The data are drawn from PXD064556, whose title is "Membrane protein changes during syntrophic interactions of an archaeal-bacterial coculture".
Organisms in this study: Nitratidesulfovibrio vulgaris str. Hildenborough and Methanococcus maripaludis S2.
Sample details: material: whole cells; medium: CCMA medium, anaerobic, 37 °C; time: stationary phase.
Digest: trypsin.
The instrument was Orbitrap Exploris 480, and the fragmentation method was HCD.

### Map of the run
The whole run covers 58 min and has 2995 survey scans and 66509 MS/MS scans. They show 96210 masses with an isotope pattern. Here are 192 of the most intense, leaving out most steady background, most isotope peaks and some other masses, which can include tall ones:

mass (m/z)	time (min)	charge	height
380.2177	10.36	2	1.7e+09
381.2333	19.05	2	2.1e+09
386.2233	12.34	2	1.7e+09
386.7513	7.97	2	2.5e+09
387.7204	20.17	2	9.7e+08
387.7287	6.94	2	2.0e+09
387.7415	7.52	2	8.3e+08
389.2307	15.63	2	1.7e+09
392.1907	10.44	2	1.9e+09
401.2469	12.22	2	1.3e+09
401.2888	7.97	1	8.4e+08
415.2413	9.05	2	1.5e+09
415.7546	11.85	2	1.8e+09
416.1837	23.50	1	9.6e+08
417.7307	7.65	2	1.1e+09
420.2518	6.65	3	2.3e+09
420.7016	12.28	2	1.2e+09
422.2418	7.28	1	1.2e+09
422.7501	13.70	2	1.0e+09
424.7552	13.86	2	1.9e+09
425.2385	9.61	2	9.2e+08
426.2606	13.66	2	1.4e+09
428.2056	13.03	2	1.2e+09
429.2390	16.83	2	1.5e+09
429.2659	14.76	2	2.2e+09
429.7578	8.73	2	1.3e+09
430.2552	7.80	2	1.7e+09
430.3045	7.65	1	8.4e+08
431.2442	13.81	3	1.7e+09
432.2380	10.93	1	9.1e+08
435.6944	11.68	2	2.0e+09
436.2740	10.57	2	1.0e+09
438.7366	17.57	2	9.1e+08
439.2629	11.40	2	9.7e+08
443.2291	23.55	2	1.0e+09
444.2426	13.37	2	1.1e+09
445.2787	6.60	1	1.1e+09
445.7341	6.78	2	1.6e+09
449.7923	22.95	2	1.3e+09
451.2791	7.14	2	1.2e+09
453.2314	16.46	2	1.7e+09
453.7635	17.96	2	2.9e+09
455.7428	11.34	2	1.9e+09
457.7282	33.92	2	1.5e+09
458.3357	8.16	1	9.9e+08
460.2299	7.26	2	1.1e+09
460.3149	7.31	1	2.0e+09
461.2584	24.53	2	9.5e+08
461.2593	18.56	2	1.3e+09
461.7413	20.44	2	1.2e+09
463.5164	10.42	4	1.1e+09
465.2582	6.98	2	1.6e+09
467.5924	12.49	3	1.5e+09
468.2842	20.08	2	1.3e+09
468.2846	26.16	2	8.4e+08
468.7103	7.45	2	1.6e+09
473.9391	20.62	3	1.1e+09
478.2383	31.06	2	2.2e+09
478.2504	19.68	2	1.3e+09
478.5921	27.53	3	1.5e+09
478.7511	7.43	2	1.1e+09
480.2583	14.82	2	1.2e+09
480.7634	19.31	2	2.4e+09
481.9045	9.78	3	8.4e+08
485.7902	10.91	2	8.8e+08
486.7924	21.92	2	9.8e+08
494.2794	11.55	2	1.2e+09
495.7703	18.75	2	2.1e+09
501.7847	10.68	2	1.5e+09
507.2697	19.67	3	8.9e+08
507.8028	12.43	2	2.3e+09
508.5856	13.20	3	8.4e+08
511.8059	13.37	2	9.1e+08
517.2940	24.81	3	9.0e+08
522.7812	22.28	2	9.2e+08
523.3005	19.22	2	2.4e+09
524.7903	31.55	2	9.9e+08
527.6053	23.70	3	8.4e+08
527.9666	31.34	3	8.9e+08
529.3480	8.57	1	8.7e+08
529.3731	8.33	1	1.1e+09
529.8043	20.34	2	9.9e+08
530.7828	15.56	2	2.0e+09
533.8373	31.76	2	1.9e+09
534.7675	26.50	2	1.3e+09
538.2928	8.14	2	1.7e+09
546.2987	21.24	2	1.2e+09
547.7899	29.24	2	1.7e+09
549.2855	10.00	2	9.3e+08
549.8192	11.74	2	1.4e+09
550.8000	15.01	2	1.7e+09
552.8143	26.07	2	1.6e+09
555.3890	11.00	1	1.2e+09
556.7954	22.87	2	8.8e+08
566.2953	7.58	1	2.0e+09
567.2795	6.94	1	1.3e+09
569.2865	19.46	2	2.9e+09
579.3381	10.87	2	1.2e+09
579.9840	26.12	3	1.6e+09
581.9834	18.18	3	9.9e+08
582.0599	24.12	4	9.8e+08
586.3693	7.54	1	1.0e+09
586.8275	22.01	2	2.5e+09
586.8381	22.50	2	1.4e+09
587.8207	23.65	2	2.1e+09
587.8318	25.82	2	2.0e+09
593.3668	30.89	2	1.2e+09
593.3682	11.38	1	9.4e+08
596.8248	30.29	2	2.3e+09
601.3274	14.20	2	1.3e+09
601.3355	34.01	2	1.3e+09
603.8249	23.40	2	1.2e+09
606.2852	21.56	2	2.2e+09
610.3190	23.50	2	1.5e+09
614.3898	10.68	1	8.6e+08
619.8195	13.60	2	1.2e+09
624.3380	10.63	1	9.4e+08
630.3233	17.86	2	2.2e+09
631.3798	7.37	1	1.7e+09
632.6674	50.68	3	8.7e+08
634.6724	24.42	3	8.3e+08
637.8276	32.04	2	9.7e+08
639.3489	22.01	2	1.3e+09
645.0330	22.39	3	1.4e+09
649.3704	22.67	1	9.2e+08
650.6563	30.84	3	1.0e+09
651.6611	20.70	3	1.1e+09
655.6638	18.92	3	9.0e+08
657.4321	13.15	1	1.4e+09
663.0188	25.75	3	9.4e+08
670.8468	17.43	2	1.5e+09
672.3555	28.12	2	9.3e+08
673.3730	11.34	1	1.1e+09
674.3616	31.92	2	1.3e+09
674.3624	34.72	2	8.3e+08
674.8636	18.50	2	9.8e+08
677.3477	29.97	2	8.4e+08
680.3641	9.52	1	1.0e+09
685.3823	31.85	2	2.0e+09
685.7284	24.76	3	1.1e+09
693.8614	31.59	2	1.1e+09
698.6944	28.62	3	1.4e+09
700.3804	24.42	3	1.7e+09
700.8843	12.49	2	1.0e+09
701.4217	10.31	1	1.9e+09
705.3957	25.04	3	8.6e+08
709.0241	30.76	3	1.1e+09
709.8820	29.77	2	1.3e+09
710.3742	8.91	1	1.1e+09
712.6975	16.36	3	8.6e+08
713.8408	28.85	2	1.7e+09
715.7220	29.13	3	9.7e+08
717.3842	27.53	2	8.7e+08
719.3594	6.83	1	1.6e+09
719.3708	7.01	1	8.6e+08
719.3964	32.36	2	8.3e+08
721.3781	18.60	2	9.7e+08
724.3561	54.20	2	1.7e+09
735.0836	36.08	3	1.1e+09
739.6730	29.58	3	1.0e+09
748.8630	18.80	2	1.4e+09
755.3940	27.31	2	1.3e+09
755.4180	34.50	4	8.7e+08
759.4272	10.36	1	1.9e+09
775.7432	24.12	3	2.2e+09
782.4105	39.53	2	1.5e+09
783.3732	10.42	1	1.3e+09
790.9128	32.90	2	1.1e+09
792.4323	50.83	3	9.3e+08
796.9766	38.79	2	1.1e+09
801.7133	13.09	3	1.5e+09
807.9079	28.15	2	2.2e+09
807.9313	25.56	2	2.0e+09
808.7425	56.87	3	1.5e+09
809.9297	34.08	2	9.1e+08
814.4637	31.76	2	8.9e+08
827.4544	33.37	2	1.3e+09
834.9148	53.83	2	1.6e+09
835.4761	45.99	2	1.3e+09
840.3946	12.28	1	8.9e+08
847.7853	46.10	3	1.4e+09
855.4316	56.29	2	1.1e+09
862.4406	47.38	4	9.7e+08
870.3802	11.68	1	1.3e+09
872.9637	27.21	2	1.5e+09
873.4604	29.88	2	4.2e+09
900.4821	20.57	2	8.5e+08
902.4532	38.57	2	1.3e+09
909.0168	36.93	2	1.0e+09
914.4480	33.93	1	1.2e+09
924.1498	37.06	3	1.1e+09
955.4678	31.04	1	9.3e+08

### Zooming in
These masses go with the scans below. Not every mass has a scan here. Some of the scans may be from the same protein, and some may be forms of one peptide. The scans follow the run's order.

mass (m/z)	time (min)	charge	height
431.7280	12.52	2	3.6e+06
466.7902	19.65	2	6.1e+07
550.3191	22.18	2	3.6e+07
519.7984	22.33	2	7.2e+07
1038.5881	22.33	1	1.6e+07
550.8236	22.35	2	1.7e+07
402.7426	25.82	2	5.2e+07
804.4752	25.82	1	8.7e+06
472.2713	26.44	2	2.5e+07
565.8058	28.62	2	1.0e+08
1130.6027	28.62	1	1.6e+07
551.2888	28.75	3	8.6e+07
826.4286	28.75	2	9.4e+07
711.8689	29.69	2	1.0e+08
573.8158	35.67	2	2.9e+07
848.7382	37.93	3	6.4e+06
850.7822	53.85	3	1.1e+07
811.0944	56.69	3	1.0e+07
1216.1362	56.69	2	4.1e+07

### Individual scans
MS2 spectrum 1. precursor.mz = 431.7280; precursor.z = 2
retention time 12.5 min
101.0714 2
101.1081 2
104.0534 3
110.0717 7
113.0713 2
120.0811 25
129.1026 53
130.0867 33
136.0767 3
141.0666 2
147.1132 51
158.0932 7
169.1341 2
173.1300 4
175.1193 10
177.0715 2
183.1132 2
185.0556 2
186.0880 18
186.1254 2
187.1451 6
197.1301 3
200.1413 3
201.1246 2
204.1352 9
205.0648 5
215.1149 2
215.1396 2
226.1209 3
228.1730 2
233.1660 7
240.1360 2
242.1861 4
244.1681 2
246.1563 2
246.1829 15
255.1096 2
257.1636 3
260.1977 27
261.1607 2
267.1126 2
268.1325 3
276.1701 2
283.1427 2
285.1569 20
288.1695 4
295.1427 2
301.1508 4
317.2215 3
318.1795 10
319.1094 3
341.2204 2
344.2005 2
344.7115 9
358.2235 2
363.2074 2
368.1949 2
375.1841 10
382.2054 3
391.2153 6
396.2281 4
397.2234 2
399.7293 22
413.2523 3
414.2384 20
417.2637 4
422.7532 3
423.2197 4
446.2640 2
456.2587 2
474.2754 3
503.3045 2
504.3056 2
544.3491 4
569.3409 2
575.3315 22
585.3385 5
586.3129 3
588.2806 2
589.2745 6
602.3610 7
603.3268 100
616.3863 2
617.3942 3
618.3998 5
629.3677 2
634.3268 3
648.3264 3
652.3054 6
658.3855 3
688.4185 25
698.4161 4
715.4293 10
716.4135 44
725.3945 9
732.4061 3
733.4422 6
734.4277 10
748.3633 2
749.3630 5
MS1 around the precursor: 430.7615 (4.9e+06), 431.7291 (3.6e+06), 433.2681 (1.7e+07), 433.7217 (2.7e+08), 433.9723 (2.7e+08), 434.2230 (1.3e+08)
Best match: M(ox)GNLLNGK (70%)
From: D-isomer specific 2-hydroxyacid dehydrogenase family protein (DVU_0339, Q72F75, Nitratidesulfovibrio vulgaris), if the peptide is right
Annotated peaks: immonium K = 101.1081 | immonium M = 104.0534 | y1-H2O = 129.1026 | y1-NH3 = 130.0867 | b2-CH4SO = 141.0666 | y1 = 147.1132 | a2 = 177.0715 | y2-H2O = 186.1254 | y2 = 204.1352 | b2 = 205.0648 | b3-CH4SO = 255.1096 | y3-NH3 = 301.1508 | y3 = 318.1795 | b3 = 319.1094 | b4-CH4SO = 368.1949 | prec-CH4SO++ = 399.7293 | y4-H2O = 413.2523 | y4-NH3 = 414.2384 | prec-NH3++ = 423.2197 | y5 = 544.3491 | y6 = 658.3855
Likely interfering peptide: FLRGELK (2+, m/z 431.76): y2 = 260.1977 | b2 = 261.1607 | b3 = 417.2637 | y4 = 446.2640 | y5 = 602.3610 | b5 = 603.3268 | b6 = 716.4135

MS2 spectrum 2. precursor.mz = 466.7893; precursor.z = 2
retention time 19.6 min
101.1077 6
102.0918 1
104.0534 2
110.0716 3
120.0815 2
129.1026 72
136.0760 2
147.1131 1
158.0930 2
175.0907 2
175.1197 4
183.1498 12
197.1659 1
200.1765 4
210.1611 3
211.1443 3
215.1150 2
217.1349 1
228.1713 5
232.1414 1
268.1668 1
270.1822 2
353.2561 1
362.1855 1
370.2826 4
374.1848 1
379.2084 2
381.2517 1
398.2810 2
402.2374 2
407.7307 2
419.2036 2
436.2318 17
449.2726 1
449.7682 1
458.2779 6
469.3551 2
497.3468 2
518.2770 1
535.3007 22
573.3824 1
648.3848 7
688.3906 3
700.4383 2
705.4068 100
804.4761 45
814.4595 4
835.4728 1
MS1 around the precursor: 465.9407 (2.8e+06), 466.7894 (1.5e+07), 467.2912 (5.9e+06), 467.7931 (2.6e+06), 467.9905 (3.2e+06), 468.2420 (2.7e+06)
Best match: KVGLVGFGR (99%)
From: D-isomer specific 2-hydroxyacid dehydrogenase family protein (DVU_0339, Q72F75, Nitratidesulfovibrio vulgaris)
Annotated peaks: a1 = 101.1077 | immonium F = 120.0815 | y1-NH3 = 158.0930 | y1 = 175.1197 | a2 = 200.1765 | b2-H2O = 210.1611 | b2-NH3 = 211.1443 | y2-NH3 = 215.1150 | b2 = 228.1713 | y2 = 232.1414 | b3-NH3 = 268.1668 | internal-VGL = 270.1822 | y3-NH3 = 362.1855 | a4 = 370.2826 | y3 = 379.2084 | b4-NH3 = 381.2517 | b4 = 398.2810 | y4-NH3 = 419.2036 | y4 = 436.2318 | prec-NH3++ = 458.2779 | a5 = 469.3551 | b5 = 497.3468 | y5-NH3 = 518.2770 | y5 = 535.3007 | y6 = 648.3848 | y7 = 705.4068 | y8 = 804.4761

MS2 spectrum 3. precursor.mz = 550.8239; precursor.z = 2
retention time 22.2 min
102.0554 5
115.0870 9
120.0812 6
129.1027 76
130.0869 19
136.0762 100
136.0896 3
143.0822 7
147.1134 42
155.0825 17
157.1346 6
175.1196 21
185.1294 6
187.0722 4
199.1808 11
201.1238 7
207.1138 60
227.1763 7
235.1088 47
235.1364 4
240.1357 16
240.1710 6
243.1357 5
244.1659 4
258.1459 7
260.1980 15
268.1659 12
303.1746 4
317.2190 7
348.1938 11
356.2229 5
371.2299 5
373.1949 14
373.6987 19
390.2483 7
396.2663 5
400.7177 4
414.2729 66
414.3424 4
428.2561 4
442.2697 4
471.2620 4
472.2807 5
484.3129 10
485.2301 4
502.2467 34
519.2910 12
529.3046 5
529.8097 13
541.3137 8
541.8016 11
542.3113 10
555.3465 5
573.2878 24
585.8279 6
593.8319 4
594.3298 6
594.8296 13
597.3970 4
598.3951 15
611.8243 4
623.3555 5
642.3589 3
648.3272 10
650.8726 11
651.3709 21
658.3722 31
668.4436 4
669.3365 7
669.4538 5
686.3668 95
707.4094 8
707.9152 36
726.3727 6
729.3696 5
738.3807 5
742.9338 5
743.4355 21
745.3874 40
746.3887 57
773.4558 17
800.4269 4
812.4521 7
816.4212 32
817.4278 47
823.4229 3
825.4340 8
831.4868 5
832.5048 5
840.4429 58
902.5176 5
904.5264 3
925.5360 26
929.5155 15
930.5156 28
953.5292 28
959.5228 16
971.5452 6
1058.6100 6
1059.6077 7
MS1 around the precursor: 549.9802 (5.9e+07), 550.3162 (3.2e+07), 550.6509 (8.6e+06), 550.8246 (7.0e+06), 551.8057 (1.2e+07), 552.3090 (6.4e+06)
Best match: RVMDALPGLK picked at isotope +1 (99%)
From: D-isomer specific 2-hydroxyacid dehydrogenase family protein (DVU_0339, Q72F75, Nitratidesulfovibrio vulgaris)
Annotated peaks: y1-H2O = 129.1027 | y1-NH3 = 130.0869 | y1 = 147.1134 | y2 = 260.1980 | internal-LPG = 268.1659 | y3 = 317.2190 | y4 = 414.2729 | b4 = 502.2467 | prec-H2O++ = 541.3137 | prec-NH3++ = 541.8016 | b5 = 573.2878 | y6 = 598.3951 | a6 = 658.3722 | b6-NH3 = 669.3365 | b6 = 686.3668 | a8 = 812.4521 | b8-NH3 = 823.4229 | b8 = 840.4429 | a9 = 925.5360 | b9 = 953.5292

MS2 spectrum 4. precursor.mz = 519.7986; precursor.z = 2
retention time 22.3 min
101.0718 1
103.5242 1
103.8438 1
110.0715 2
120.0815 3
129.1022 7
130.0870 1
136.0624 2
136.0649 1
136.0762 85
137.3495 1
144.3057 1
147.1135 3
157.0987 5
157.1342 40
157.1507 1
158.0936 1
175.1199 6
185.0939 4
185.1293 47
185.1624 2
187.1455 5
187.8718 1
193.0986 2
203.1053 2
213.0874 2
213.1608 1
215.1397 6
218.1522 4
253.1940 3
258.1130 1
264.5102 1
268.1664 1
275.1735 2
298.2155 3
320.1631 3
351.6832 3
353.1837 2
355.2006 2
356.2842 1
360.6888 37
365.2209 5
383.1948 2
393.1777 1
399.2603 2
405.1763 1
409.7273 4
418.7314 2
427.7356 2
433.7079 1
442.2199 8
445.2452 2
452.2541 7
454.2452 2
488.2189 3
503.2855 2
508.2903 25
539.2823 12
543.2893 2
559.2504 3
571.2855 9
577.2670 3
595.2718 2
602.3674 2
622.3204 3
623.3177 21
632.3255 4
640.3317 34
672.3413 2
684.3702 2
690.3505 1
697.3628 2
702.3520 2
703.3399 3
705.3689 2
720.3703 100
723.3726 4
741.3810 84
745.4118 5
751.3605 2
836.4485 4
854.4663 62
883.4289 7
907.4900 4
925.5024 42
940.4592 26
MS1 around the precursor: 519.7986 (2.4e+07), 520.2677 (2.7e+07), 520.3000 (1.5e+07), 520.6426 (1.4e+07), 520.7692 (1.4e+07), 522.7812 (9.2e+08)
Best match: IAITTSSFAK (99%)
From: D-isomer specific 2-hydroxyacid dehydrogenase family protein (DVU_0339, Q72F75, Nitratidesulfovibrio vulgaris)
Annotated peaks: immonium F = 120.0815 | y1-H2O = 129.1022 | y1-NH3 = 130.0870 | y1 = 147.1135 | a2 = 157.1342 | internal-TT-H2O = 185.0939 | b2 = 185.1293 | internal-IT-CO = 187.1455 | internal-TT = 203.1053 | internal-IT = 215.1397 | y2 = 218.1522 | b3 = 298.2155 | y3 = 365.2209 | internal-SSFA = 393.1777 | b4 = 399.2603 | y8-H2O++ = 418.7314 | y8++ = 427.7356 | y4 = 452.2541 | y9-H2O++ = 454.2452 | y5 = 539.2823 | y6-H2O = 622.3204 | y6 = 640.3317 | y7-H2O = 723.3726 | y7 = 741.3810 | y8-H2O = 836.4485 | y8 = 854.4663 | y9-H2O = 907.4900 | y9 = 925.5024
Likely interfering peptide: VGYPDGLYR (2+, m/z 520.27): b2 = 157.0987 | y1 = 175.1199 | b3 = 320.1631 | y4 = 508.2903 | y5 = 623.3177 | b7 = 702.3520 | y6 = 720.3703 | y7 = 883.4289 | y8 = 940.4592

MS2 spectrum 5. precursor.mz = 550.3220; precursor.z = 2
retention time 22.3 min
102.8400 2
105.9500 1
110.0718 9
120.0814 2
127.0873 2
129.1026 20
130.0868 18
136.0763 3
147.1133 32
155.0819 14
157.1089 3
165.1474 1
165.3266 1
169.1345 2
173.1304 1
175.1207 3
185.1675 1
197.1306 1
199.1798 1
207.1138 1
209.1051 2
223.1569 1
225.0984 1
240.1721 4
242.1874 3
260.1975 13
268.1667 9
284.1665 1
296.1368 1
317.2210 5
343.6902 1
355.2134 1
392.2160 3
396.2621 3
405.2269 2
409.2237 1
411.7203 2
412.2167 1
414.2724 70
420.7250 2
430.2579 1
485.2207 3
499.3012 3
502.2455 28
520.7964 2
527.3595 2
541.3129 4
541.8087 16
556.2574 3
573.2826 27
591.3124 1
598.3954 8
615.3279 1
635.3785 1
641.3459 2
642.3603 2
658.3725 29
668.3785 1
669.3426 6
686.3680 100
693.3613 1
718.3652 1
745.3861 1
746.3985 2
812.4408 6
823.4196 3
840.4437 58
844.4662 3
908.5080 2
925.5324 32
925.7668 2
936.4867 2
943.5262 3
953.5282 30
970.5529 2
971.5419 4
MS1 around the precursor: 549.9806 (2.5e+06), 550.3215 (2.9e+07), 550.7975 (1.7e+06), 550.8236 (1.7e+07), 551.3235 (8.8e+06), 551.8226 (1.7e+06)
Best match: RVMDALPGLK (99%)
From: D-isomer specific 2-hydroxyacid dehydrogenase family protein (DVU_0339, Q72F75, Nitratidesulfovibrio vulgaris)
Annotated peaks: internal-PG-CO = 127.0873 | y1-H2O = 129.1026 | y1-NH3 = 130.0868 | y1 = 147.1133 | internal-PG = 155.0819 | y2-H2O = 242.1874 | y2 = 260.1975 | internal-LPG = 268.1667 | y3 = 317.2210 | b6++ = 343.6902 | b7++ = 392.2160 | y4-H2O = 396.2621 | b8-H2O++ = 411.7203 | b8-NH3++ = 412.2167 | y4 = 414.2724 | b8++ = 420.7250 | b4-NH3 = 485.2207 | b4 = 502.2455 | y5 = 527.3595 | prec-H2O++ = 541.3129 | prec-NH3++ = 541.8087 | b5-NH3 = 556.2574 | b5 = 573.2826 | y6 = 598.3954 | a6 = 658.3725 | b6-NH3 = 669.3426 | b6 = 686.3680 | b8-NH3 = 823.4196 | b8 = 840.4437 | y8 = 844.4662 | y9-H2O = 925.5324 | y9 = 943.5262 | b9 = 953.5282

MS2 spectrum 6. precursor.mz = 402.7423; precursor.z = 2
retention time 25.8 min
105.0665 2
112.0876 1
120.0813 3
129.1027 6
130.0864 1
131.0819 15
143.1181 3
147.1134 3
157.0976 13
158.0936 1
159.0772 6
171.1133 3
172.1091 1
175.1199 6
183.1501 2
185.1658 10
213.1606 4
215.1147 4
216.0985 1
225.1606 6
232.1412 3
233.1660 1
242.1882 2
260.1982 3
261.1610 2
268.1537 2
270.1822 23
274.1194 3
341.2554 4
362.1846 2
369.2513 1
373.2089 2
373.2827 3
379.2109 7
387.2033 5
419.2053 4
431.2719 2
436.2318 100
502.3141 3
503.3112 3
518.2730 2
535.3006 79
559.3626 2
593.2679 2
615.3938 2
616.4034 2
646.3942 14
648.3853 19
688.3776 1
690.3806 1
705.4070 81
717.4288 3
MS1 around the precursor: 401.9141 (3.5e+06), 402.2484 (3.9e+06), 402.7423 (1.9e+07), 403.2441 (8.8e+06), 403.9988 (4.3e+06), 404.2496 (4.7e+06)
Against scan 2, the neutral mass is about 128.09 Da lighter. The peaks in common include that scan's y1, y2, y3, y4, y5, y6 and y7. Shifted by that mass: scan 2's b4 to 270.1822 (b3 here), b5 to 369.2513 (b4 here).
Best match: VGLVGFGR (99%)
From: D-isomer specific 2-hydroxyacid dehydrogenase family protein (DVU_0339, Q72F75, Nitratidesulfovibrio vulgaris)
Annotated peaks: immonium R-NH3 = 112.0876 | immonium F = 120.0813 | a2 = 129.1027 | internal-GL-CO = 143.1181 | b2 = 157.0976 | y1-NH3 = 158.0936 | internal-GL = 171.1133 | y1 = 175.1199 | internal-LV-CO = 185.1658 | internal-LV = 213.1606 | y2-NH3 = 215.1147 | y2 = 232.1412 | a3 = 242.1882 | y5++ = 268.1537 | b3 = 270.1822 | a4 = 341.2554 | y3-NH3 = 362.1846 | b4 = 369.2513 | y3 = 379.2109 | y4-NH3 = 419.2053 | y4 = 436.2318 | y5-NH3 = 518.2730 | y5 = 535.3006 | y6 = 648.3853 | y7-NH3 = 688.3776 | y7 = 705.4070

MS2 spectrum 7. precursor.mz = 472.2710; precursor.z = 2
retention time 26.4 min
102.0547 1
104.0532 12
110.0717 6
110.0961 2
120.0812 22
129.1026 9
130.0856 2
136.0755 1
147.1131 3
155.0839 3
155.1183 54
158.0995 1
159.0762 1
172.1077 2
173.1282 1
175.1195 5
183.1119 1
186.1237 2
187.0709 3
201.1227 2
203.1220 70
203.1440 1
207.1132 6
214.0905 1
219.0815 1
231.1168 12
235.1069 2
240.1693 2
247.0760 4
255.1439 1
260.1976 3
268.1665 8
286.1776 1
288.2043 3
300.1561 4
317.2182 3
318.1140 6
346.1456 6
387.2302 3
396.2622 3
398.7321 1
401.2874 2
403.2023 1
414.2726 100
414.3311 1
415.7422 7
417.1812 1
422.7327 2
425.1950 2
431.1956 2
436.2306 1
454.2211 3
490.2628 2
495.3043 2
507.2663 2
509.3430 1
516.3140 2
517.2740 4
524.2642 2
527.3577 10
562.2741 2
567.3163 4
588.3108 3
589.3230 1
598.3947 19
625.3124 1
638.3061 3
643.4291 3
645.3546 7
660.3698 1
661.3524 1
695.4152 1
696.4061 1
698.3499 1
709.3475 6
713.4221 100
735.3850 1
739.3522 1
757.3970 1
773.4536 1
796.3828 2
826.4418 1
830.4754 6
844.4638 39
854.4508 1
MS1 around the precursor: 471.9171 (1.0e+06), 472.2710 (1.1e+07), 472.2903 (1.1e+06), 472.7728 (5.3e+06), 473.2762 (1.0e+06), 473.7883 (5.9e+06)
Relative to scan 5, the neutral mass is about 156.10 Da lighter. Recurring here: that scan's y1, y2, y3, y4, y5, y6 and y8. Moved by the same mass: that scan's b4 to 346.1456 (b3 here), b5 to 417.1812 (b4 here).
Best match: VMDALPGLK (99%)
From: D-isomer specific 2-hydroxyacid dehydrogenase family protein (DVU_0339, Q72F75, Nitratidesulfovibrio vulgaris)
Annotated peaks: immonium M = 104.0532 | y1-H2O = 129.1026 | y1-NH3 = 130.0856 | y1 = 147.1131 | internal-PG = 155.0839 | internal-DA-CO = 159.0762 | internal-DA = 187.0709 | a2 = 203.1220 | internal-MD-CO = 219.0815 | b2 = 231.1168 | internal-MD = 247.0760 | y2 = 260.1976 | internal-LPG = 268.1665 | internal-DAL = 300.1561 | y3 = 317.2182 | internal-MDA = 318.1140 | b3 = 346.1456 | y4-H2O = 396.2622 | y4 = 414.2726 | b4 = 417.1812 | y8++ = 422.7327 | internal-MDAL = 431.1956 | y5 = 527.3577 | y6 = 598.3947 | y7-H2O = 695.4152 | y7 = 713.4221 | y8 = 844.4638

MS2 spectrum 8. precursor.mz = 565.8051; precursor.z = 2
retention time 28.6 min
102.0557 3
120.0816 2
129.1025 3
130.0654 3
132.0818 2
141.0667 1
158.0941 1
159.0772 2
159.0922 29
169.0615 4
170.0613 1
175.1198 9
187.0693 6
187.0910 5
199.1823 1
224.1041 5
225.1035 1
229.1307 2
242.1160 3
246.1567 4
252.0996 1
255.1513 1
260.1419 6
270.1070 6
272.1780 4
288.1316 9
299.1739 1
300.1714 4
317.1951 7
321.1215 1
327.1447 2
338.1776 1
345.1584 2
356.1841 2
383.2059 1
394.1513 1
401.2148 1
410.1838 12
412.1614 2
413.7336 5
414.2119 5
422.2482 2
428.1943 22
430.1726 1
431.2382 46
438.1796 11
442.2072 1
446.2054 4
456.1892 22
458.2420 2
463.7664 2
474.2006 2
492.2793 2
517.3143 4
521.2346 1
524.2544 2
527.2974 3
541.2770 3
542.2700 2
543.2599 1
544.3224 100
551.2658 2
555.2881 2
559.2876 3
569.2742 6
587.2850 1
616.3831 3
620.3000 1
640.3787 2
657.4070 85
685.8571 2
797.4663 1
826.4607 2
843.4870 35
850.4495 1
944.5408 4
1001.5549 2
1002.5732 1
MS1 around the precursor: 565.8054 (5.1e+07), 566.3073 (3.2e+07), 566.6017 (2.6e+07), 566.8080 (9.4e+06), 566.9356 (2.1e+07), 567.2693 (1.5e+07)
Best match: EGTWLINAAR (99%)
From: D-isomer specific 2-hydroxyacid dehydrogenase family protein (DVU_0339, Q72F75, Nitratidesulfovibrio vulgaris)
Annotated peaks: a1 = 102.0557 | y1-NH3 = 158.0941 | a2 = 159.0772 | immonium W = 159.0922 | b2-H2O = 169.0615 | y1 = 175.1198 | b2 = 187.0693 | y2-NH3 = 229.1307 | y2 = 246.1567 | b3-H2O = 270.1070 | internal-INA = 299.1739 | y3-NH3 = 300.1714 | y3 = 317.1951 | internal-GTW-H2O = 327.1447 | internal-GTW = 345.1584 | y7-NH3++ = 413.7336 | y4-NH3 = 414.2119 | y7++ = 422.2482 | y4 = 431.2382 | a4 = 446.2054 | b4-H2O = 456.1892 | internal-GTWL = 458.2420 | y8-H2O++ = 463.7664 | b4 = 474.2006 | y9-H2O++ = 492.2793 | y5-NH3 = 527.2974 | y5 = 544.3224 | a5 = 559.2876 | b5-H2O = 569.2742 | b5 = 587.2850 | y6-NH3 = 640.3787 | y6 = 657.4070 | y7-NH3 = 826.4607 | y7 = 843.4870 | y8 = 944.5408 | y9 = 1001.5549

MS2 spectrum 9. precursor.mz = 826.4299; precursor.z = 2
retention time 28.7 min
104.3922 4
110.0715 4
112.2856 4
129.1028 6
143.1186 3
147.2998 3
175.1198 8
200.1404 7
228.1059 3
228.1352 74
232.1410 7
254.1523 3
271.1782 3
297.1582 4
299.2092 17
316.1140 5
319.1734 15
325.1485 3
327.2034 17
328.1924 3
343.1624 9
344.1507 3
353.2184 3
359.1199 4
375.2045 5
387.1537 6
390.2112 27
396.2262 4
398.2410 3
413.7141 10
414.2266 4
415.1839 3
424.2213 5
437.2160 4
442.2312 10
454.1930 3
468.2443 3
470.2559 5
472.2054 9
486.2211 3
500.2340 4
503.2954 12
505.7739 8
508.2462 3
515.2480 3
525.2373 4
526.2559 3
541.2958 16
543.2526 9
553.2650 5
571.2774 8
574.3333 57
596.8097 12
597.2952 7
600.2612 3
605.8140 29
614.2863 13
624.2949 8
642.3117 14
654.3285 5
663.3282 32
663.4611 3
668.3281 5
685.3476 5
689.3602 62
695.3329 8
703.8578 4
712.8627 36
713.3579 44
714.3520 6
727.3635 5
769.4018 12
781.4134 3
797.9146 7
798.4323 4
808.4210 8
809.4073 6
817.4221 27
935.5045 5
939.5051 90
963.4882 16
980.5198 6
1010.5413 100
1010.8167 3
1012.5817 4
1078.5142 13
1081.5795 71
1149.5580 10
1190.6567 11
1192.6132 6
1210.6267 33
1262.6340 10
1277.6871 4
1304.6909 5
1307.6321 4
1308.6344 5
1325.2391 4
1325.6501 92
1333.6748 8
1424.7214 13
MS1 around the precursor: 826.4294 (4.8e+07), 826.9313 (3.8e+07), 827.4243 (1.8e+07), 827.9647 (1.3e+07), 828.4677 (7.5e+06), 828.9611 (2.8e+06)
Best match: GGLVDEAALHDALASGR (99%)
From: D-isomer specific 2-hydroxyacid dehydrogenase family protein (DVU_0339, Q72F75, Nitratidesulfovibrio vulgaris)
Annotated peaks: immonium H = 110.0715 | y1 = 175.1198 | a3 = 200.1404 | b3 = 228.1352 | y2 = 232.1410 | a4 = 299.2092 | internal-DEA = 316.1140 | y3 = 319.1734 | b4 = 327.2034 | internal-DEAA = 387.1537 | y4 = 390.2112 | y8++ = 413.7141 | internal-VDEA = 415.1839 | b5-H2O = 424.2213 | internal-ALHD = 437.2160 | b5 = 442.2312 | y9++ = 470.2559 | y5 = 503.2954 | y10++ = 505.7739 | y11++ = 541.2958 | b6-H2O = 553.2650 | b6 = 571.2774 | y6 = 574.3333 | y12-H2O++ = 596.8097 | y12-NH3++ = 597.2952 | y12++ = 605.8140 | b7-H2O = 624.2949 | b7 = 642.3117 | y13-H2O++ = 654.3285 | y13++ = 663.3282 | y7 = 689.3602 | b8-H2O = 695.3329 | y14-H2O++ = 703.8578 | y14++ = 712.8627 | y14++ isotope = 713.3579 | y15++ = 769.4018 | y16++ = 797.9146 | b9-H2O = 808.4210 | prec-H2O++ = 817.4221 | a10 = 935.5045 | y9 = 939.5051 | b10 = 963.4882 | y10 = 1010.5413 | b11 = 1078.5142 | y11 = 1081.5795 | b12 = 1149.5580 | y12-H2O = 1192.6132 | y12 = 1210.6267 | b13 = 1262.6340 | y13-H2O = 1307.6321 | y13-NH3 = 1308.6344 | y13 = 1325.6501 | b14 = 1333.6748 | y14 = 1424.7214

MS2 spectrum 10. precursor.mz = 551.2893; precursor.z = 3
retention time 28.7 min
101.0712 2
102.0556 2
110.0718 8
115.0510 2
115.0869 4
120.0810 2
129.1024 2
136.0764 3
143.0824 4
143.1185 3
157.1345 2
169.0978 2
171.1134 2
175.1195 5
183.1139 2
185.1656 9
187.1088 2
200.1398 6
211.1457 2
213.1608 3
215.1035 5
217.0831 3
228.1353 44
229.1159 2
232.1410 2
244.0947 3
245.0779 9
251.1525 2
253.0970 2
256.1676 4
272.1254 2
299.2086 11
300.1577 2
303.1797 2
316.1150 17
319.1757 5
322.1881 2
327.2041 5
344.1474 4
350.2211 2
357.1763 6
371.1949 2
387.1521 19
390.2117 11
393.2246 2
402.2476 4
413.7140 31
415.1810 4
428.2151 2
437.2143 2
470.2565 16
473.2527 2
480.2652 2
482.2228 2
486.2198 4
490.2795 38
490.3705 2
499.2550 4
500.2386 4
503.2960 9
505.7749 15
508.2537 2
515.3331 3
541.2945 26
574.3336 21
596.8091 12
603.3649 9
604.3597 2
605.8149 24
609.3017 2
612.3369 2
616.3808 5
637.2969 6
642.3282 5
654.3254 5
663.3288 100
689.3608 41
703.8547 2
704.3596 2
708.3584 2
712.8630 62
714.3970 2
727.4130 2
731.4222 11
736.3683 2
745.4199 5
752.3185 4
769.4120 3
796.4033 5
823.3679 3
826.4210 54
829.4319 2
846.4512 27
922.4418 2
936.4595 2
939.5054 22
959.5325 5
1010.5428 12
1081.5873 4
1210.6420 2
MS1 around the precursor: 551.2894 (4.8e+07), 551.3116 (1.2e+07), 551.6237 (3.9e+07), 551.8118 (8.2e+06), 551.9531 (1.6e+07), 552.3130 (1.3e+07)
Same neutral mass as scan 9, in a different charge state and at about the same time. Recurring here: scan 9's y10, y10++, y11, y11++, y12++, y13++, y14++ and y15++.
Best match: GGLVDEAALHDALASGR (99%)
From: D-isomer specific 2-hydroxyacid dehydrogenase family protein (DVU_0339, Q72F75, Nitratidesulfovibrio vulgaris)
Annotated peaks: immonium E = 102.0556 | immonium H = 110.0718 | b2 = 115.0510 | internal-GL-CO = 143.1185 | internal-GL = 171.1134 | y1 = 175.1195 | internal-LV-CO = 185.1656 | internal-VD-CO = 187.1088 | a3 = 200.1398 | internal-LV = 213.1608 | internal-VD = 215.1035 | internal-DE-CO = 217.0831 | b3 = 228.1353 | y2 = 232.1410 | internal-DE = 245.0779 | internal-LH = 251.1525 | internal-EAA = 272.1254 | a4 = 299.2086 | internal-DAL = 300.1577 | internal-DEA = 316.1150 | y3 = 319.1757 | b4 = 327.2041 | internal-VDE = 344.1474 | internal-DEAA = 387.1521 | y4 = 390.2117 | y8++ = 413.7140 | internal-VDEA = 415.1810 | internal-ALHD = 437.2143 | y9++ = 470.2565 | y5 = 503.2960 | y10++ = 505.7749 | y11++ = 541.2945 | y6 = 574.3336 | y12-H2O++ = 596.8091 | y12++ = 605.8149 | y13-H2O++ = 654.3254 | y13++ = 663.3288 | y7 = 689.3608 | y14-H2O++ = 703.8547 | y14-H2O++ isotope = 704.3596 | y14++ = 712.8630 | y15++ = 769.4120 | y9 = 939.5054 | y10 = 1010.5428 | y11 = 1081.5873
Likely interfering peptide: AAIDQIPAFR (2+, m/z 551.31): b2 = 143.0824 | b3 = 256.1676 | y2 = 322.1881 | b4 = 371.1949 | y3 = 393.2246 | y4 = 490.2795 | b5 = 499.2550 | y5 = 603.3649 | b6 = 612.3369 | y6 = 731.4222 | y7 = 846.4512 | y8 = 959.5325

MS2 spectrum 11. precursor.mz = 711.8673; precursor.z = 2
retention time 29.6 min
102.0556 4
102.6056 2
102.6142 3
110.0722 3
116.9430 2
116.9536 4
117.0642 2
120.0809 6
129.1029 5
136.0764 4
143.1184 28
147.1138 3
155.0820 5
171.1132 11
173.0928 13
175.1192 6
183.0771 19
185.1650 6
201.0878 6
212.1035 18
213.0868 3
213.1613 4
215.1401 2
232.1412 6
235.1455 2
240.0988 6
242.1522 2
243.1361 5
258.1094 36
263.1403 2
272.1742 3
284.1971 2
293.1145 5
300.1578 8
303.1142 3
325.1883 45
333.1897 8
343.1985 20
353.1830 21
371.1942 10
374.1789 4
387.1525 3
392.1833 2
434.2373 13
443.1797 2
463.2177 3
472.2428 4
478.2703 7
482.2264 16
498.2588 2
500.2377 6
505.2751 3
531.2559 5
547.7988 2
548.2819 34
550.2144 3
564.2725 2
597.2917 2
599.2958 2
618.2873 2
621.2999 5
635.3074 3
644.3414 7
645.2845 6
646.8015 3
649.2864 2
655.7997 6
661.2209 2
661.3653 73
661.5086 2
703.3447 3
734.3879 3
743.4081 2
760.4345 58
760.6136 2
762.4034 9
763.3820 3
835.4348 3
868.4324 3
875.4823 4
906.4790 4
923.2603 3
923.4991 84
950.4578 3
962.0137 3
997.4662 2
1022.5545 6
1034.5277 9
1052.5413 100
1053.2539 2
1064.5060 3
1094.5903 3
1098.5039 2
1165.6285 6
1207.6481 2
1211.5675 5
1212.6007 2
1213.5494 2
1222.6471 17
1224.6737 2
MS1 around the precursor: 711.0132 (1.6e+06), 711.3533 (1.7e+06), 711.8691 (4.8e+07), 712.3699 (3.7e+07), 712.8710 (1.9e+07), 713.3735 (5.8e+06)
Best match: EAGIEYVLNTTGR (99%)
From: D-isomer specific 2-hydroxyacid dehydrogenase family protein (DVU_0339, Q72F75, Nitratidesulfovibrio vulgaris)
Annotated peaks: a1 = 102.0556 | immonium Y = 136.0764 | internal-GI-CO = 143.1184 | internal-GI = 171.1132 | a2 = 173.0928 | y1 = 175.1192 | b2-H2O = 183.0771 | internal-VL-CO = 185.1650 | b2 = 201.0878 | internal-VL = 213.1613 | internal-IE-CO = 215.1401 | y2 = 232.1412 | internal-YV-CO = 235.1455 | b3-H2O = 240.0988 | internal-AGI = 242.1522 | internal-IE = 243.1361 | b3 = 258.1094 | internal-YV = 263.1403 | internal-EY = 293.1145 | internal-GIE = 300.1578 | y3 = 333.1897 | a4 = 343.1985 | b4-H2O = 353.1830 | b4 = 371.1942 | internal-EYV = 392.1833 | y4 = 434.2373 | internal-GIEY = 463.2177 | a5 = 472.2428 | b5-H2O = 482.2264 | b5 = 500.2377 | y5-NH3 = 531.2559 | y5 = 548.2819 | y6-NH3 = 644.3414 | b6-H2O = 645.2845 | y6 = 661.3653 | y7-NH3 = 743.4081 | y7 = 760.4345 | y8-NH3 = 906.4790 | y8 = 923.4991 | y9-H2O = 1034.5277 | y9 = 1052.5413 | y10 = 1165.6285 | y11 = 1222.6471

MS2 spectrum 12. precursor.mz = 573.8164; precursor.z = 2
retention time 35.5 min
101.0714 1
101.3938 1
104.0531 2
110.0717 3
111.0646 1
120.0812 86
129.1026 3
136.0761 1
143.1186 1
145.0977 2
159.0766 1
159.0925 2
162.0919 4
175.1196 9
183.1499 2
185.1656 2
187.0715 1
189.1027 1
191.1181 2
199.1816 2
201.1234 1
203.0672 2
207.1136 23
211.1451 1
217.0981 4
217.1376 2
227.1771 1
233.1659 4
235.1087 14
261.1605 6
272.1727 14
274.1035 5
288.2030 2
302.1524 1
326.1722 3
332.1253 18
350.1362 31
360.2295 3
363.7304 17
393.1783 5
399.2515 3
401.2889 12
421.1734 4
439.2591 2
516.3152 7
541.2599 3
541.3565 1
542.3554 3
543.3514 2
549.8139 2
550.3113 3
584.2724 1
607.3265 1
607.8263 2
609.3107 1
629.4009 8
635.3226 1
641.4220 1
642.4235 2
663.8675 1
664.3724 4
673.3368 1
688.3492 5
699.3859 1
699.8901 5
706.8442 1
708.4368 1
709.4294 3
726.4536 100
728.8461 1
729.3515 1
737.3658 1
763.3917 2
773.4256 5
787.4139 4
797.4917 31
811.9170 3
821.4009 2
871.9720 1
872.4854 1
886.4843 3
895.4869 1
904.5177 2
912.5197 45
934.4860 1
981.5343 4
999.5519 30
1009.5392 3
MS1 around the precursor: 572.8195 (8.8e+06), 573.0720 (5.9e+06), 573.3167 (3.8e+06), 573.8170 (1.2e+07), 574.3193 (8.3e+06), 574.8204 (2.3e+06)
Best match: FSDAPLDLLR (99%)
From: D-isomer specific 2-hydroxyacid dehydrogenase family protein (DVU_0339, Q72F75, Nitratidesulfovibrio vulgaris)
Annotated peaks: immonium F = 120.0812 | internal-DA-CO = 159.0766 | y1 = 175.1196 | internal-PL-CO = 183.1499 | internal-DA = 187.0715 | internal-LL-CO = 199.1816 | internal-SD = 203.0672 | a2 = 207.1136 | internal-PL = 211.1451 | b2-H2O = 217.0981 | internal-LL = 227.1771 | b2 = 235.1087 | internal-SDA = 274.1035 | y2 = 288.2030 | internal-PLD = 326.1722 | b3-H2O = 332.1253 | b3 = 350.1362 | y6++ = 363.7304 | a4 = 393.1783 | y7++ = 399.2515 | y3 = 401.2889 | b4 = 421.1734 | internal-PLDL = 439.2591 | y4 = 516.3152 | y5 = 629.4009 | y6-H2O = 708.4368 | y6-NH3 = 709.4294 | y6 = 726.4536 | y7 = 797.4917 | y8-NH3 = 895.4869 | y8 = 912.5197 | y9-H2O = 981.5343 | y9 = 999.5519
Likely interfering peptide: FLVVFPGDPR (2+, m/z 573.82): b2 = 261.1605 | y2 = 272.1727 | b3 = 360.2295 | y6 = 688.3492 | y7 = 787.4139 | y8 = 886.4843

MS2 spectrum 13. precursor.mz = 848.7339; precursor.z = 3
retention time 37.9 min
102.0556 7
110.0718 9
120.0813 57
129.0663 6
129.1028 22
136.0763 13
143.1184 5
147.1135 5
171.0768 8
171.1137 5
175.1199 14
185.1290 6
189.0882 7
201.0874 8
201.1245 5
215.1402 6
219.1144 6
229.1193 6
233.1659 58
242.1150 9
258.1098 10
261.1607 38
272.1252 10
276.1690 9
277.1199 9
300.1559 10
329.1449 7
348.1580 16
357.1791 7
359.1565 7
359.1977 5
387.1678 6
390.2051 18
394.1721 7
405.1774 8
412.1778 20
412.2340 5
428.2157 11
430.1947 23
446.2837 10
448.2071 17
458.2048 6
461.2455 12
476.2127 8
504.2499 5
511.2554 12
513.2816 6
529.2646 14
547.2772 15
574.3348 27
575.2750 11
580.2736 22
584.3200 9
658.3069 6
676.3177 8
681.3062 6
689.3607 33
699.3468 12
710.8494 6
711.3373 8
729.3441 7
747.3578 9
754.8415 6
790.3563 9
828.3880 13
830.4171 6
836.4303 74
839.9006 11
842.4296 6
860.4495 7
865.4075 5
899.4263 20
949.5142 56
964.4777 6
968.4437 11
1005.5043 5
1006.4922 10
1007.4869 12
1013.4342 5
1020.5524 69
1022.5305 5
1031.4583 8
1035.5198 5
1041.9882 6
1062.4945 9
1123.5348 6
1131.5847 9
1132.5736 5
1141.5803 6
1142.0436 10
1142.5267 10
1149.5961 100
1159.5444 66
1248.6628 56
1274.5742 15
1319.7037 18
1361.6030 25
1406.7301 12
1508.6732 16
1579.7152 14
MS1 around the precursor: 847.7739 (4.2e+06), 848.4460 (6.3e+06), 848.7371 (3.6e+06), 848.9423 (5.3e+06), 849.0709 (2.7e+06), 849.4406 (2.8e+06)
Best match: LFEAFGAEVAFSDPYAEDATHQK picked at isotope +1 (99%)
From: D-isomer specific 2-hydroxyacid dehydrogenase family protein (DVU_0339, Q72F75, Nitratidesulfovibrio vulgaris)
Annotated peaks: immonium E = 102.0556 | immonium H = 110.0718 | immonium F = 120.0813 | y1-H2O = 129.1028 | immonium Y = 136.0763 | y1 = 147.1135 | a2 = 233.1659 | internal-GAE = 258.1098 | b2 = 261.1607 | internal-AEV = 300.1559 | internal-FEA = 348.1580 | internal-GAEV = 357.1791 | b3 = 390.2051 | internal-EAFG = 405.1774 | y3 = 412.2340 | b4 = 461.2455 | y4 = 513.2816 | y10++ = 580.2736 | y5 = 584.3200 | y12++ = 681.3062 | y6 = 699.3468 | y13++ = 754.8415 | y14++ = 790.3563 | y7 = 828.3880 | y15++ = 839.9006 | b8 = 865.4075 | y8 = 899.4263 | b9 = 964.4777 | y18++ = 968.4437 | b10 = 1035.5198 | y19++ = 1041.9882 | y9 = 1062.4945 | y10-NH3 = 1142.5267 | y10 = 1159.5444 | y11 = 1274.5742 | y12 = 1361.6030 | y13 = 1508.6732 | y14 = 1579.7152

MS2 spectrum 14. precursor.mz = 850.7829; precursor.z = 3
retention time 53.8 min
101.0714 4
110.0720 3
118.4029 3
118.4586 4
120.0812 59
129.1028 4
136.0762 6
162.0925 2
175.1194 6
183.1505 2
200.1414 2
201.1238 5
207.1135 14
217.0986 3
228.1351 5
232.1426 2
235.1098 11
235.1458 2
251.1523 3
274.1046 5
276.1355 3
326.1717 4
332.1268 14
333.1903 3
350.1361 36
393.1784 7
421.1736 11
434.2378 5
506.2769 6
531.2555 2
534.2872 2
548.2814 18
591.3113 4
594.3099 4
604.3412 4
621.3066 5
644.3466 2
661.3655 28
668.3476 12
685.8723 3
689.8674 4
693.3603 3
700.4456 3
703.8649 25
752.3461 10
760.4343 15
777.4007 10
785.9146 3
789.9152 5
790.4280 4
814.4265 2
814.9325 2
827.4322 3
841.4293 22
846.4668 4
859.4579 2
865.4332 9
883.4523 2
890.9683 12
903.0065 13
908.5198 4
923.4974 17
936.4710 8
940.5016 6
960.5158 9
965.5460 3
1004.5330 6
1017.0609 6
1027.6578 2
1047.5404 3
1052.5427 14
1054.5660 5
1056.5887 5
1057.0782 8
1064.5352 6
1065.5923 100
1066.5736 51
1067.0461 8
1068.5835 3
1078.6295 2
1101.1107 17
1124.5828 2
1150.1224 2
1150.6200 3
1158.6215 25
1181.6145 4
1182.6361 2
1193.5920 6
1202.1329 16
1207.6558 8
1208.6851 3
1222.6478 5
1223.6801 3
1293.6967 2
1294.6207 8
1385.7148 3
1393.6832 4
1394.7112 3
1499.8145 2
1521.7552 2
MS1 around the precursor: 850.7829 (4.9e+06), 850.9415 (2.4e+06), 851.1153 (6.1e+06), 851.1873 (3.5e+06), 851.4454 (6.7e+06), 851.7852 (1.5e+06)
Against scan 11, this peptide measures about 1127.61 Da heavier. Recurring here: scan 11's y3, y4, y5, y6, y7, y8, y9 and y11. Shifted by that mass: scan 11's b3 to 1385.7148 (b13 here).
Best match: FSDAPLDLLREAGIEYVLNTTGR (99%)
From: D-isomer specific 2-hydroxyacid dehydrogenase family protein (DVU_0339, Q72F75, Nitratidesulfovibrio vulgaris)
Annotated peaks: immonium F = 120.0812 | immonium Y = 136.0762 | y1 = 175.1194 | internal-LN-CO = 200.1414 | a2 = 207.1135 | b2-H2O = 217.0986 | internal-LN = 228.1351 | y2 = 232.1426 | b2 = 235.1098 | internal-SDA = 274.1046 | internal-PLD = 326.1717 | b3-H2O = 332.1268 | y3 = 333.1903 | b3 = 350.1361 | a4 = 393.1784 | b4 = 421.1736 | y4 = 434.2378 | y5-NH3 = 531.2555 | y5 = 548.2814 | y6-NH3 = 644.3466 | y6 = 661.3655 | b13++ = 693.3603 | y7 = 760.4343 | y14++ = 789.9152 | b15++ = 814.4265 | b15++ isotope = 814.9325 | y15++ = 846.4668 | y16++ = 903.0065 | y8 = 923.4974 | y17++ = 960.5158 | y18++ = 1017.0609 | y9 = 1052.5427 | y19-H2O++ = 1056.5887 | y19-NH3++ = 1057.0782 | y19++ = 1065.5923 | y20++ = 1101.1107 | y21++ = 1158.6215 | y22++ = 1202.1329 | y11 = 1222.6478 | y12 = 1293.6967 | b13 = 1385.7148
Likely interfering peptide: HLAERFEALGGPGAFQVVQVTEQAIMDSMIR (4+, m/z 850.94): b2 = 251.1523 | y4 = 506.2769 | y5 = 621.3066 | y6 = 752.3461 | y7 = 865.4332 | b7 = 883.4523 | y8 = 936.4710 | y9 = 1064.5352 | b11 = 1181.6145 | y11 = 1294.6207 | y12 = 1393.6832 | y13 = 1521.7552

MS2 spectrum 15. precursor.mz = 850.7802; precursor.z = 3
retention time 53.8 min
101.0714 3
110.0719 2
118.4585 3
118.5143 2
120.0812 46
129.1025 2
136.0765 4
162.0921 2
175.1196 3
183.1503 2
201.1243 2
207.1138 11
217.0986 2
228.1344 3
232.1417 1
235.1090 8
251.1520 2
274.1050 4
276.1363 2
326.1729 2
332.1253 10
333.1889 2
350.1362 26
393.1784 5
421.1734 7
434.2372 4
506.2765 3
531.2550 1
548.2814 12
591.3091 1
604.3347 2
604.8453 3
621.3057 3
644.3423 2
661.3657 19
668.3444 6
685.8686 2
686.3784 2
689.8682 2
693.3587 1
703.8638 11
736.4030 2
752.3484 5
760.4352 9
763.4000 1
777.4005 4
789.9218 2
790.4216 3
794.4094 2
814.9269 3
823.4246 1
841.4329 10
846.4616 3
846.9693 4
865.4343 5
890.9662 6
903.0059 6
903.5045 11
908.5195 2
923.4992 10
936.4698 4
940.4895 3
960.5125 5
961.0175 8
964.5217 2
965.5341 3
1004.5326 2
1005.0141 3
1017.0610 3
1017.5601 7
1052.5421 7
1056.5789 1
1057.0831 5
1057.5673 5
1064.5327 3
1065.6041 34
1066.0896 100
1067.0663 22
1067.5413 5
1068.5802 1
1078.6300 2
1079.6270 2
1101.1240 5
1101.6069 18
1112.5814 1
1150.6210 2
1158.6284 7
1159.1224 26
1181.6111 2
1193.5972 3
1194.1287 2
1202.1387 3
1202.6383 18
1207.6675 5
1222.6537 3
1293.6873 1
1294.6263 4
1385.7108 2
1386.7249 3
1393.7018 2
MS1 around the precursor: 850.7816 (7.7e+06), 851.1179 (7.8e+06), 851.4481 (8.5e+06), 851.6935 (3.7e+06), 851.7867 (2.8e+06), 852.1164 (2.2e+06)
The same precursor as scan 14 and at about the same time. Shared peaks include scan 14's y12, y14++, y15++, y16++, y17++, y18++, y21++ and y22++.
Best match: FSDAPLDLLREAGIEYVLNTTGR (99%)
From: D-isomer specific 2-hydroxyacid dehydrogenase family protein (DVU_0339, Q72F75, Nitratidesulfovibrio vulgaris)
Annotated peaks: immonium F = 120.0812 | immonium Y = 136.0765 | y1 = 175.1196 | a2 = 207.1138 | b2-H2O = 217.0986 | y2 = 232.1417 | b2 = 235.1090 | internal-SDA = 274.1050 | internal-PLD = 326.1729 | b3-H2O = 332.1253 | y3 = 333.1889 | b3 = 350.1362 | a4 = 393.1784 | b4 = 421.1734 | y4 = 434.2372 | y5-NH3 = 531.2550 | y5 = 548.2814 | y6-NH3 = 644.3423 | y6 = 661.3657 | b13++ = 693.3587 | y7 = 760.4352 | y14++ = 789.9218 | y14++ isotope = 790.4216 | y15++ = 846.4616 | y15++ isotope = 846.9693 | y16++ = 903.0059 | y16++ isotope = 903.5045 | y8 = 923.4992 | y17++ = 960.5125 | y17++ isotope = 961.0175 | y18++ = 1017.0610 | y18++ isotope = 1017.5601 | y9 = 1052.5421 | y19-H2O++ = 1056.5789 | y19-NH3++ = 1057.0831 | y21++ = 1158.6284 | y22++ = 1202.1387 | y11 = 1222.6537 | y12 = 1293.6873 | b13 = 1385.7108 | b13 isotope = 1386.7249
Likely interfering peptide: HLAERFEALGGPGAFQVVQVTEQAIMDSMIR (4+, m/z 850.94): b2 = 251.1520 | y4 = 506.2765 | y5 = 621.3057 | y6 = 752.3484 | y7 = 865.4343 | y8 = 936.4698 | y9 = 1064.5327 | b11 = 1181.6111 | y11 = 1294.6263

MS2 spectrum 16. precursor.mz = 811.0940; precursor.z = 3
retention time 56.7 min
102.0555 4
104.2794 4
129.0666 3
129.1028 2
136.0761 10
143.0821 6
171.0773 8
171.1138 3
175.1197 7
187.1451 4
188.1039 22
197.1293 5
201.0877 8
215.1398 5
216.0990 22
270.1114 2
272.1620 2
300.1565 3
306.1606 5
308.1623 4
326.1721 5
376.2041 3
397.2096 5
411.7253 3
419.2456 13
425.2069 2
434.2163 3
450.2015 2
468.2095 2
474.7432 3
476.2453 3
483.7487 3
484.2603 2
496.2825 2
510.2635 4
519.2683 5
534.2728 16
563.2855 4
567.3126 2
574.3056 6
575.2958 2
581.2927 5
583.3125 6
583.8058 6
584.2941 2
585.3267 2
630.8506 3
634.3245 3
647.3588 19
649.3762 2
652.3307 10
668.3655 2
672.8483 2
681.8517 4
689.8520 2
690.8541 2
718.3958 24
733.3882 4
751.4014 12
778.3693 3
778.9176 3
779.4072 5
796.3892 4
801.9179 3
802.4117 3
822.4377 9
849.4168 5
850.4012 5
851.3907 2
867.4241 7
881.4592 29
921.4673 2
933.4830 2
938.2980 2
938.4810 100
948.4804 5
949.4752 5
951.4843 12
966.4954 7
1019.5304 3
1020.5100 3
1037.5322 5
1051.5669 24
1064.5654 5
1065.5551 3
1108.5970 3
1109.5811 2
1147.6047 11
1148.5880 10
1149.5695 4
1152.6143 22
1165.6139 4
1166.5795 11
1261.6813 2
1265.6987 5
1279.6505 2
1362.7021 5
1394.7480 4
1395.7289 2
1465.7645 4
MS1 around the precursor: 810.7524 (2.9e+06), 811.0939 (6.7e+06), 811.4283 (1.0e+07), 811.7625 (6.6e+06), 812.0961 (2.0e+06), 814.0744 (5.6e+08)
Best match: NTPDGPTLAVAELTLGYALDLMR (99%)
From: D-isomer specific 2-hydroxyacid dehydrogenase family protein (DVU_0339, Q72F75, Nitratidesulfovibrio vulgaris)
Annotated peaks: immonium E = 102.0555 | immonium Y = 136.0761 | internal-AV = 171.1138 | y1 = 175.1197 | internal-TL-CO = 187.1451 | a2 = 188.1039 | internal-TL-H2O = 197.1293 | internal-AE = 201.0877 | internal-TL = 215.1398 | b2 = 216.0990 | internal-PDG = 270.1114 | internal-TLG = 272.1620 | internal-VAE = 300.1565 | y2 = 306.1606 | y3 = 419.2456 | internal-PDGPT = 468.2095 | y4 = 534.2728 | internal-PDGPTL = 581.2927 | y5 = 647.3588 | y6 = 718.3958 | y13++ = 733.3882 | b8-H2O = 778.3693 | b8 = 796.3892 | b9-H2O = 849.4168 | b9-NH3 = 850.4012 | b9 = 867.4241 | y7 = 881.4592 | y8 = 938.4810 | b10-H2O = 948.4804 | b10-NH3 = 949.4752 | b10 = 966.4954 | b11-H2O = 1019.5304 | b11-NH3 = 1020.5100 | b11 = 1037.5322 | y9 = 1051.5669 | y21++ = 1108.5970 | y10 = 1152.6143 | b12 = 1166.5795 | y11 = 1265.6987 | b13 = 1279.6505 | b14-H2O = 1362.7021 | y12 = 1394.7480

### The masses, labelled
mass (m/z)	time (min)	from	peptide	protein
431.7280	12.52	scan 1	M(ox)GNLLNGK (uncertain)	D-isomer specific 2-hydroxyacid dehydrogenase family protein (Q72F75), if the peptide is right
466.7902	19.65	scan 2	KVGLVGFGR	D-isomer specific 2-hydroxyacid dehydrogenase family protein (Q72F75)
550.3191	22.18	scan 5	RVMDALPGLK	D-isomer specific 2-hydroxyacid dehydrogenase family protein (Q72F75)
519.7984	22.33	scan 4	IAITTSSFAK	D-isomer specific 2-hydroxyacid dehydrogenase family protein (Q72F75)
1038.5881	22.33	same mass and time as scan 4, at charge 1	IAITTSSFAK	D-isomer specific 2-hydroxyacid dehydrogenase family protein (Q72F75)
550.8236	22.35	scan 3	RVMDALPGLK picked at isotope +1	D-isomer specific 2-hydroxyacid dehydrogenase family protein (Q72F75)
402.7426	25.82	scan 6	VGLVGFGR	D-isomer specific 2-hydroxyacid dehydrogenase family protein (Q72F75)
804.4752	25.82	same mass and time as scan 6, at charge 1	VGLVGFGR	D-isomer specific 2-hydroxyacid dehydrogenase family protein (Q72F75)
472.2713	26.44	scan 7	VMDALPGLK	D-isomer specific 2-hydroxyacid dehydrogenase family protein (Q72F75)
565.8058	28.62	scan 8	EGTWLINAAR	D-isomer specific 2-hydroxyacid dehydrogenase family protein (Q72F75)
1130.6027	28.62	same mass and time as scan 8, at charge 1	EGTWLINAAR	D-isomer specific 2-hydroxyacid dehydrogenase family protein (Q72F75)
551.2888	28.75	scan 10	GGLVDEAALHDALASGR	D-isomer specific 2-hydroxyacid dehydrogenase family protein (Q72F75)
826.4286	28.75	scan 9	GGLVDEAALHDALASGR	D-isomer specific 2-hydroxyacid dehydrogenase family protein (Q72F75)
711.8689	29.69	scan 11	EAGIEYVLNTTGR	D-isomer specific 2-hydroxyacid dehydrogenase family protein (Q72F75)
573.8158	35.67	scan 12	FSDAPLDLLR	D-isomer specific 2-hydroxyacid dehydrogenase family protein (Q72F75)
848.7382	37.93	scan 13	LFEAFGAEVAFSDPYAEDATHQK picked at isotope +1	D-isomer specific 2-hydroxyacid dehydrogenase family protein (Q72F75)
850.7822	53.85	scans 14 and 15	FSDAPLDLLREAGIEYVLNTTGR	D-isomer specific 2-hydroxyacid dehydrogenase family protein (Q72F75)
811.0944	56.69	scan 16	NTPDGPTLAVAELTLGYALDLMR	D-isomer specific 2-hydroxyacid dehydrogenase family protein (Q72F75)
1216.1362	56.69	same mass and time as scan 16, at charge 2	NTPDGPTLAVAELTLGYALDLMR	D-isomer specific 2-hydroxyacid dehydrogenase family protein (Q72F75)

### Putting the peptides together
- Scans 2, 3, 4, 5, 6, 7, 8, 9, 10, 11, 12, 13, 14, 15 and 16: 12 peptides of D-isomer specific 2-hydroxyacid dehydrogenase family protein (DVU_0339, Q72F75, Nitratidesulfovibrio vulgaris). These scans cover residues 3-35, 62-71, 97-119, 145-153, 161-183 and 220-246 of its 301 residues. Scan 1 may belong here too.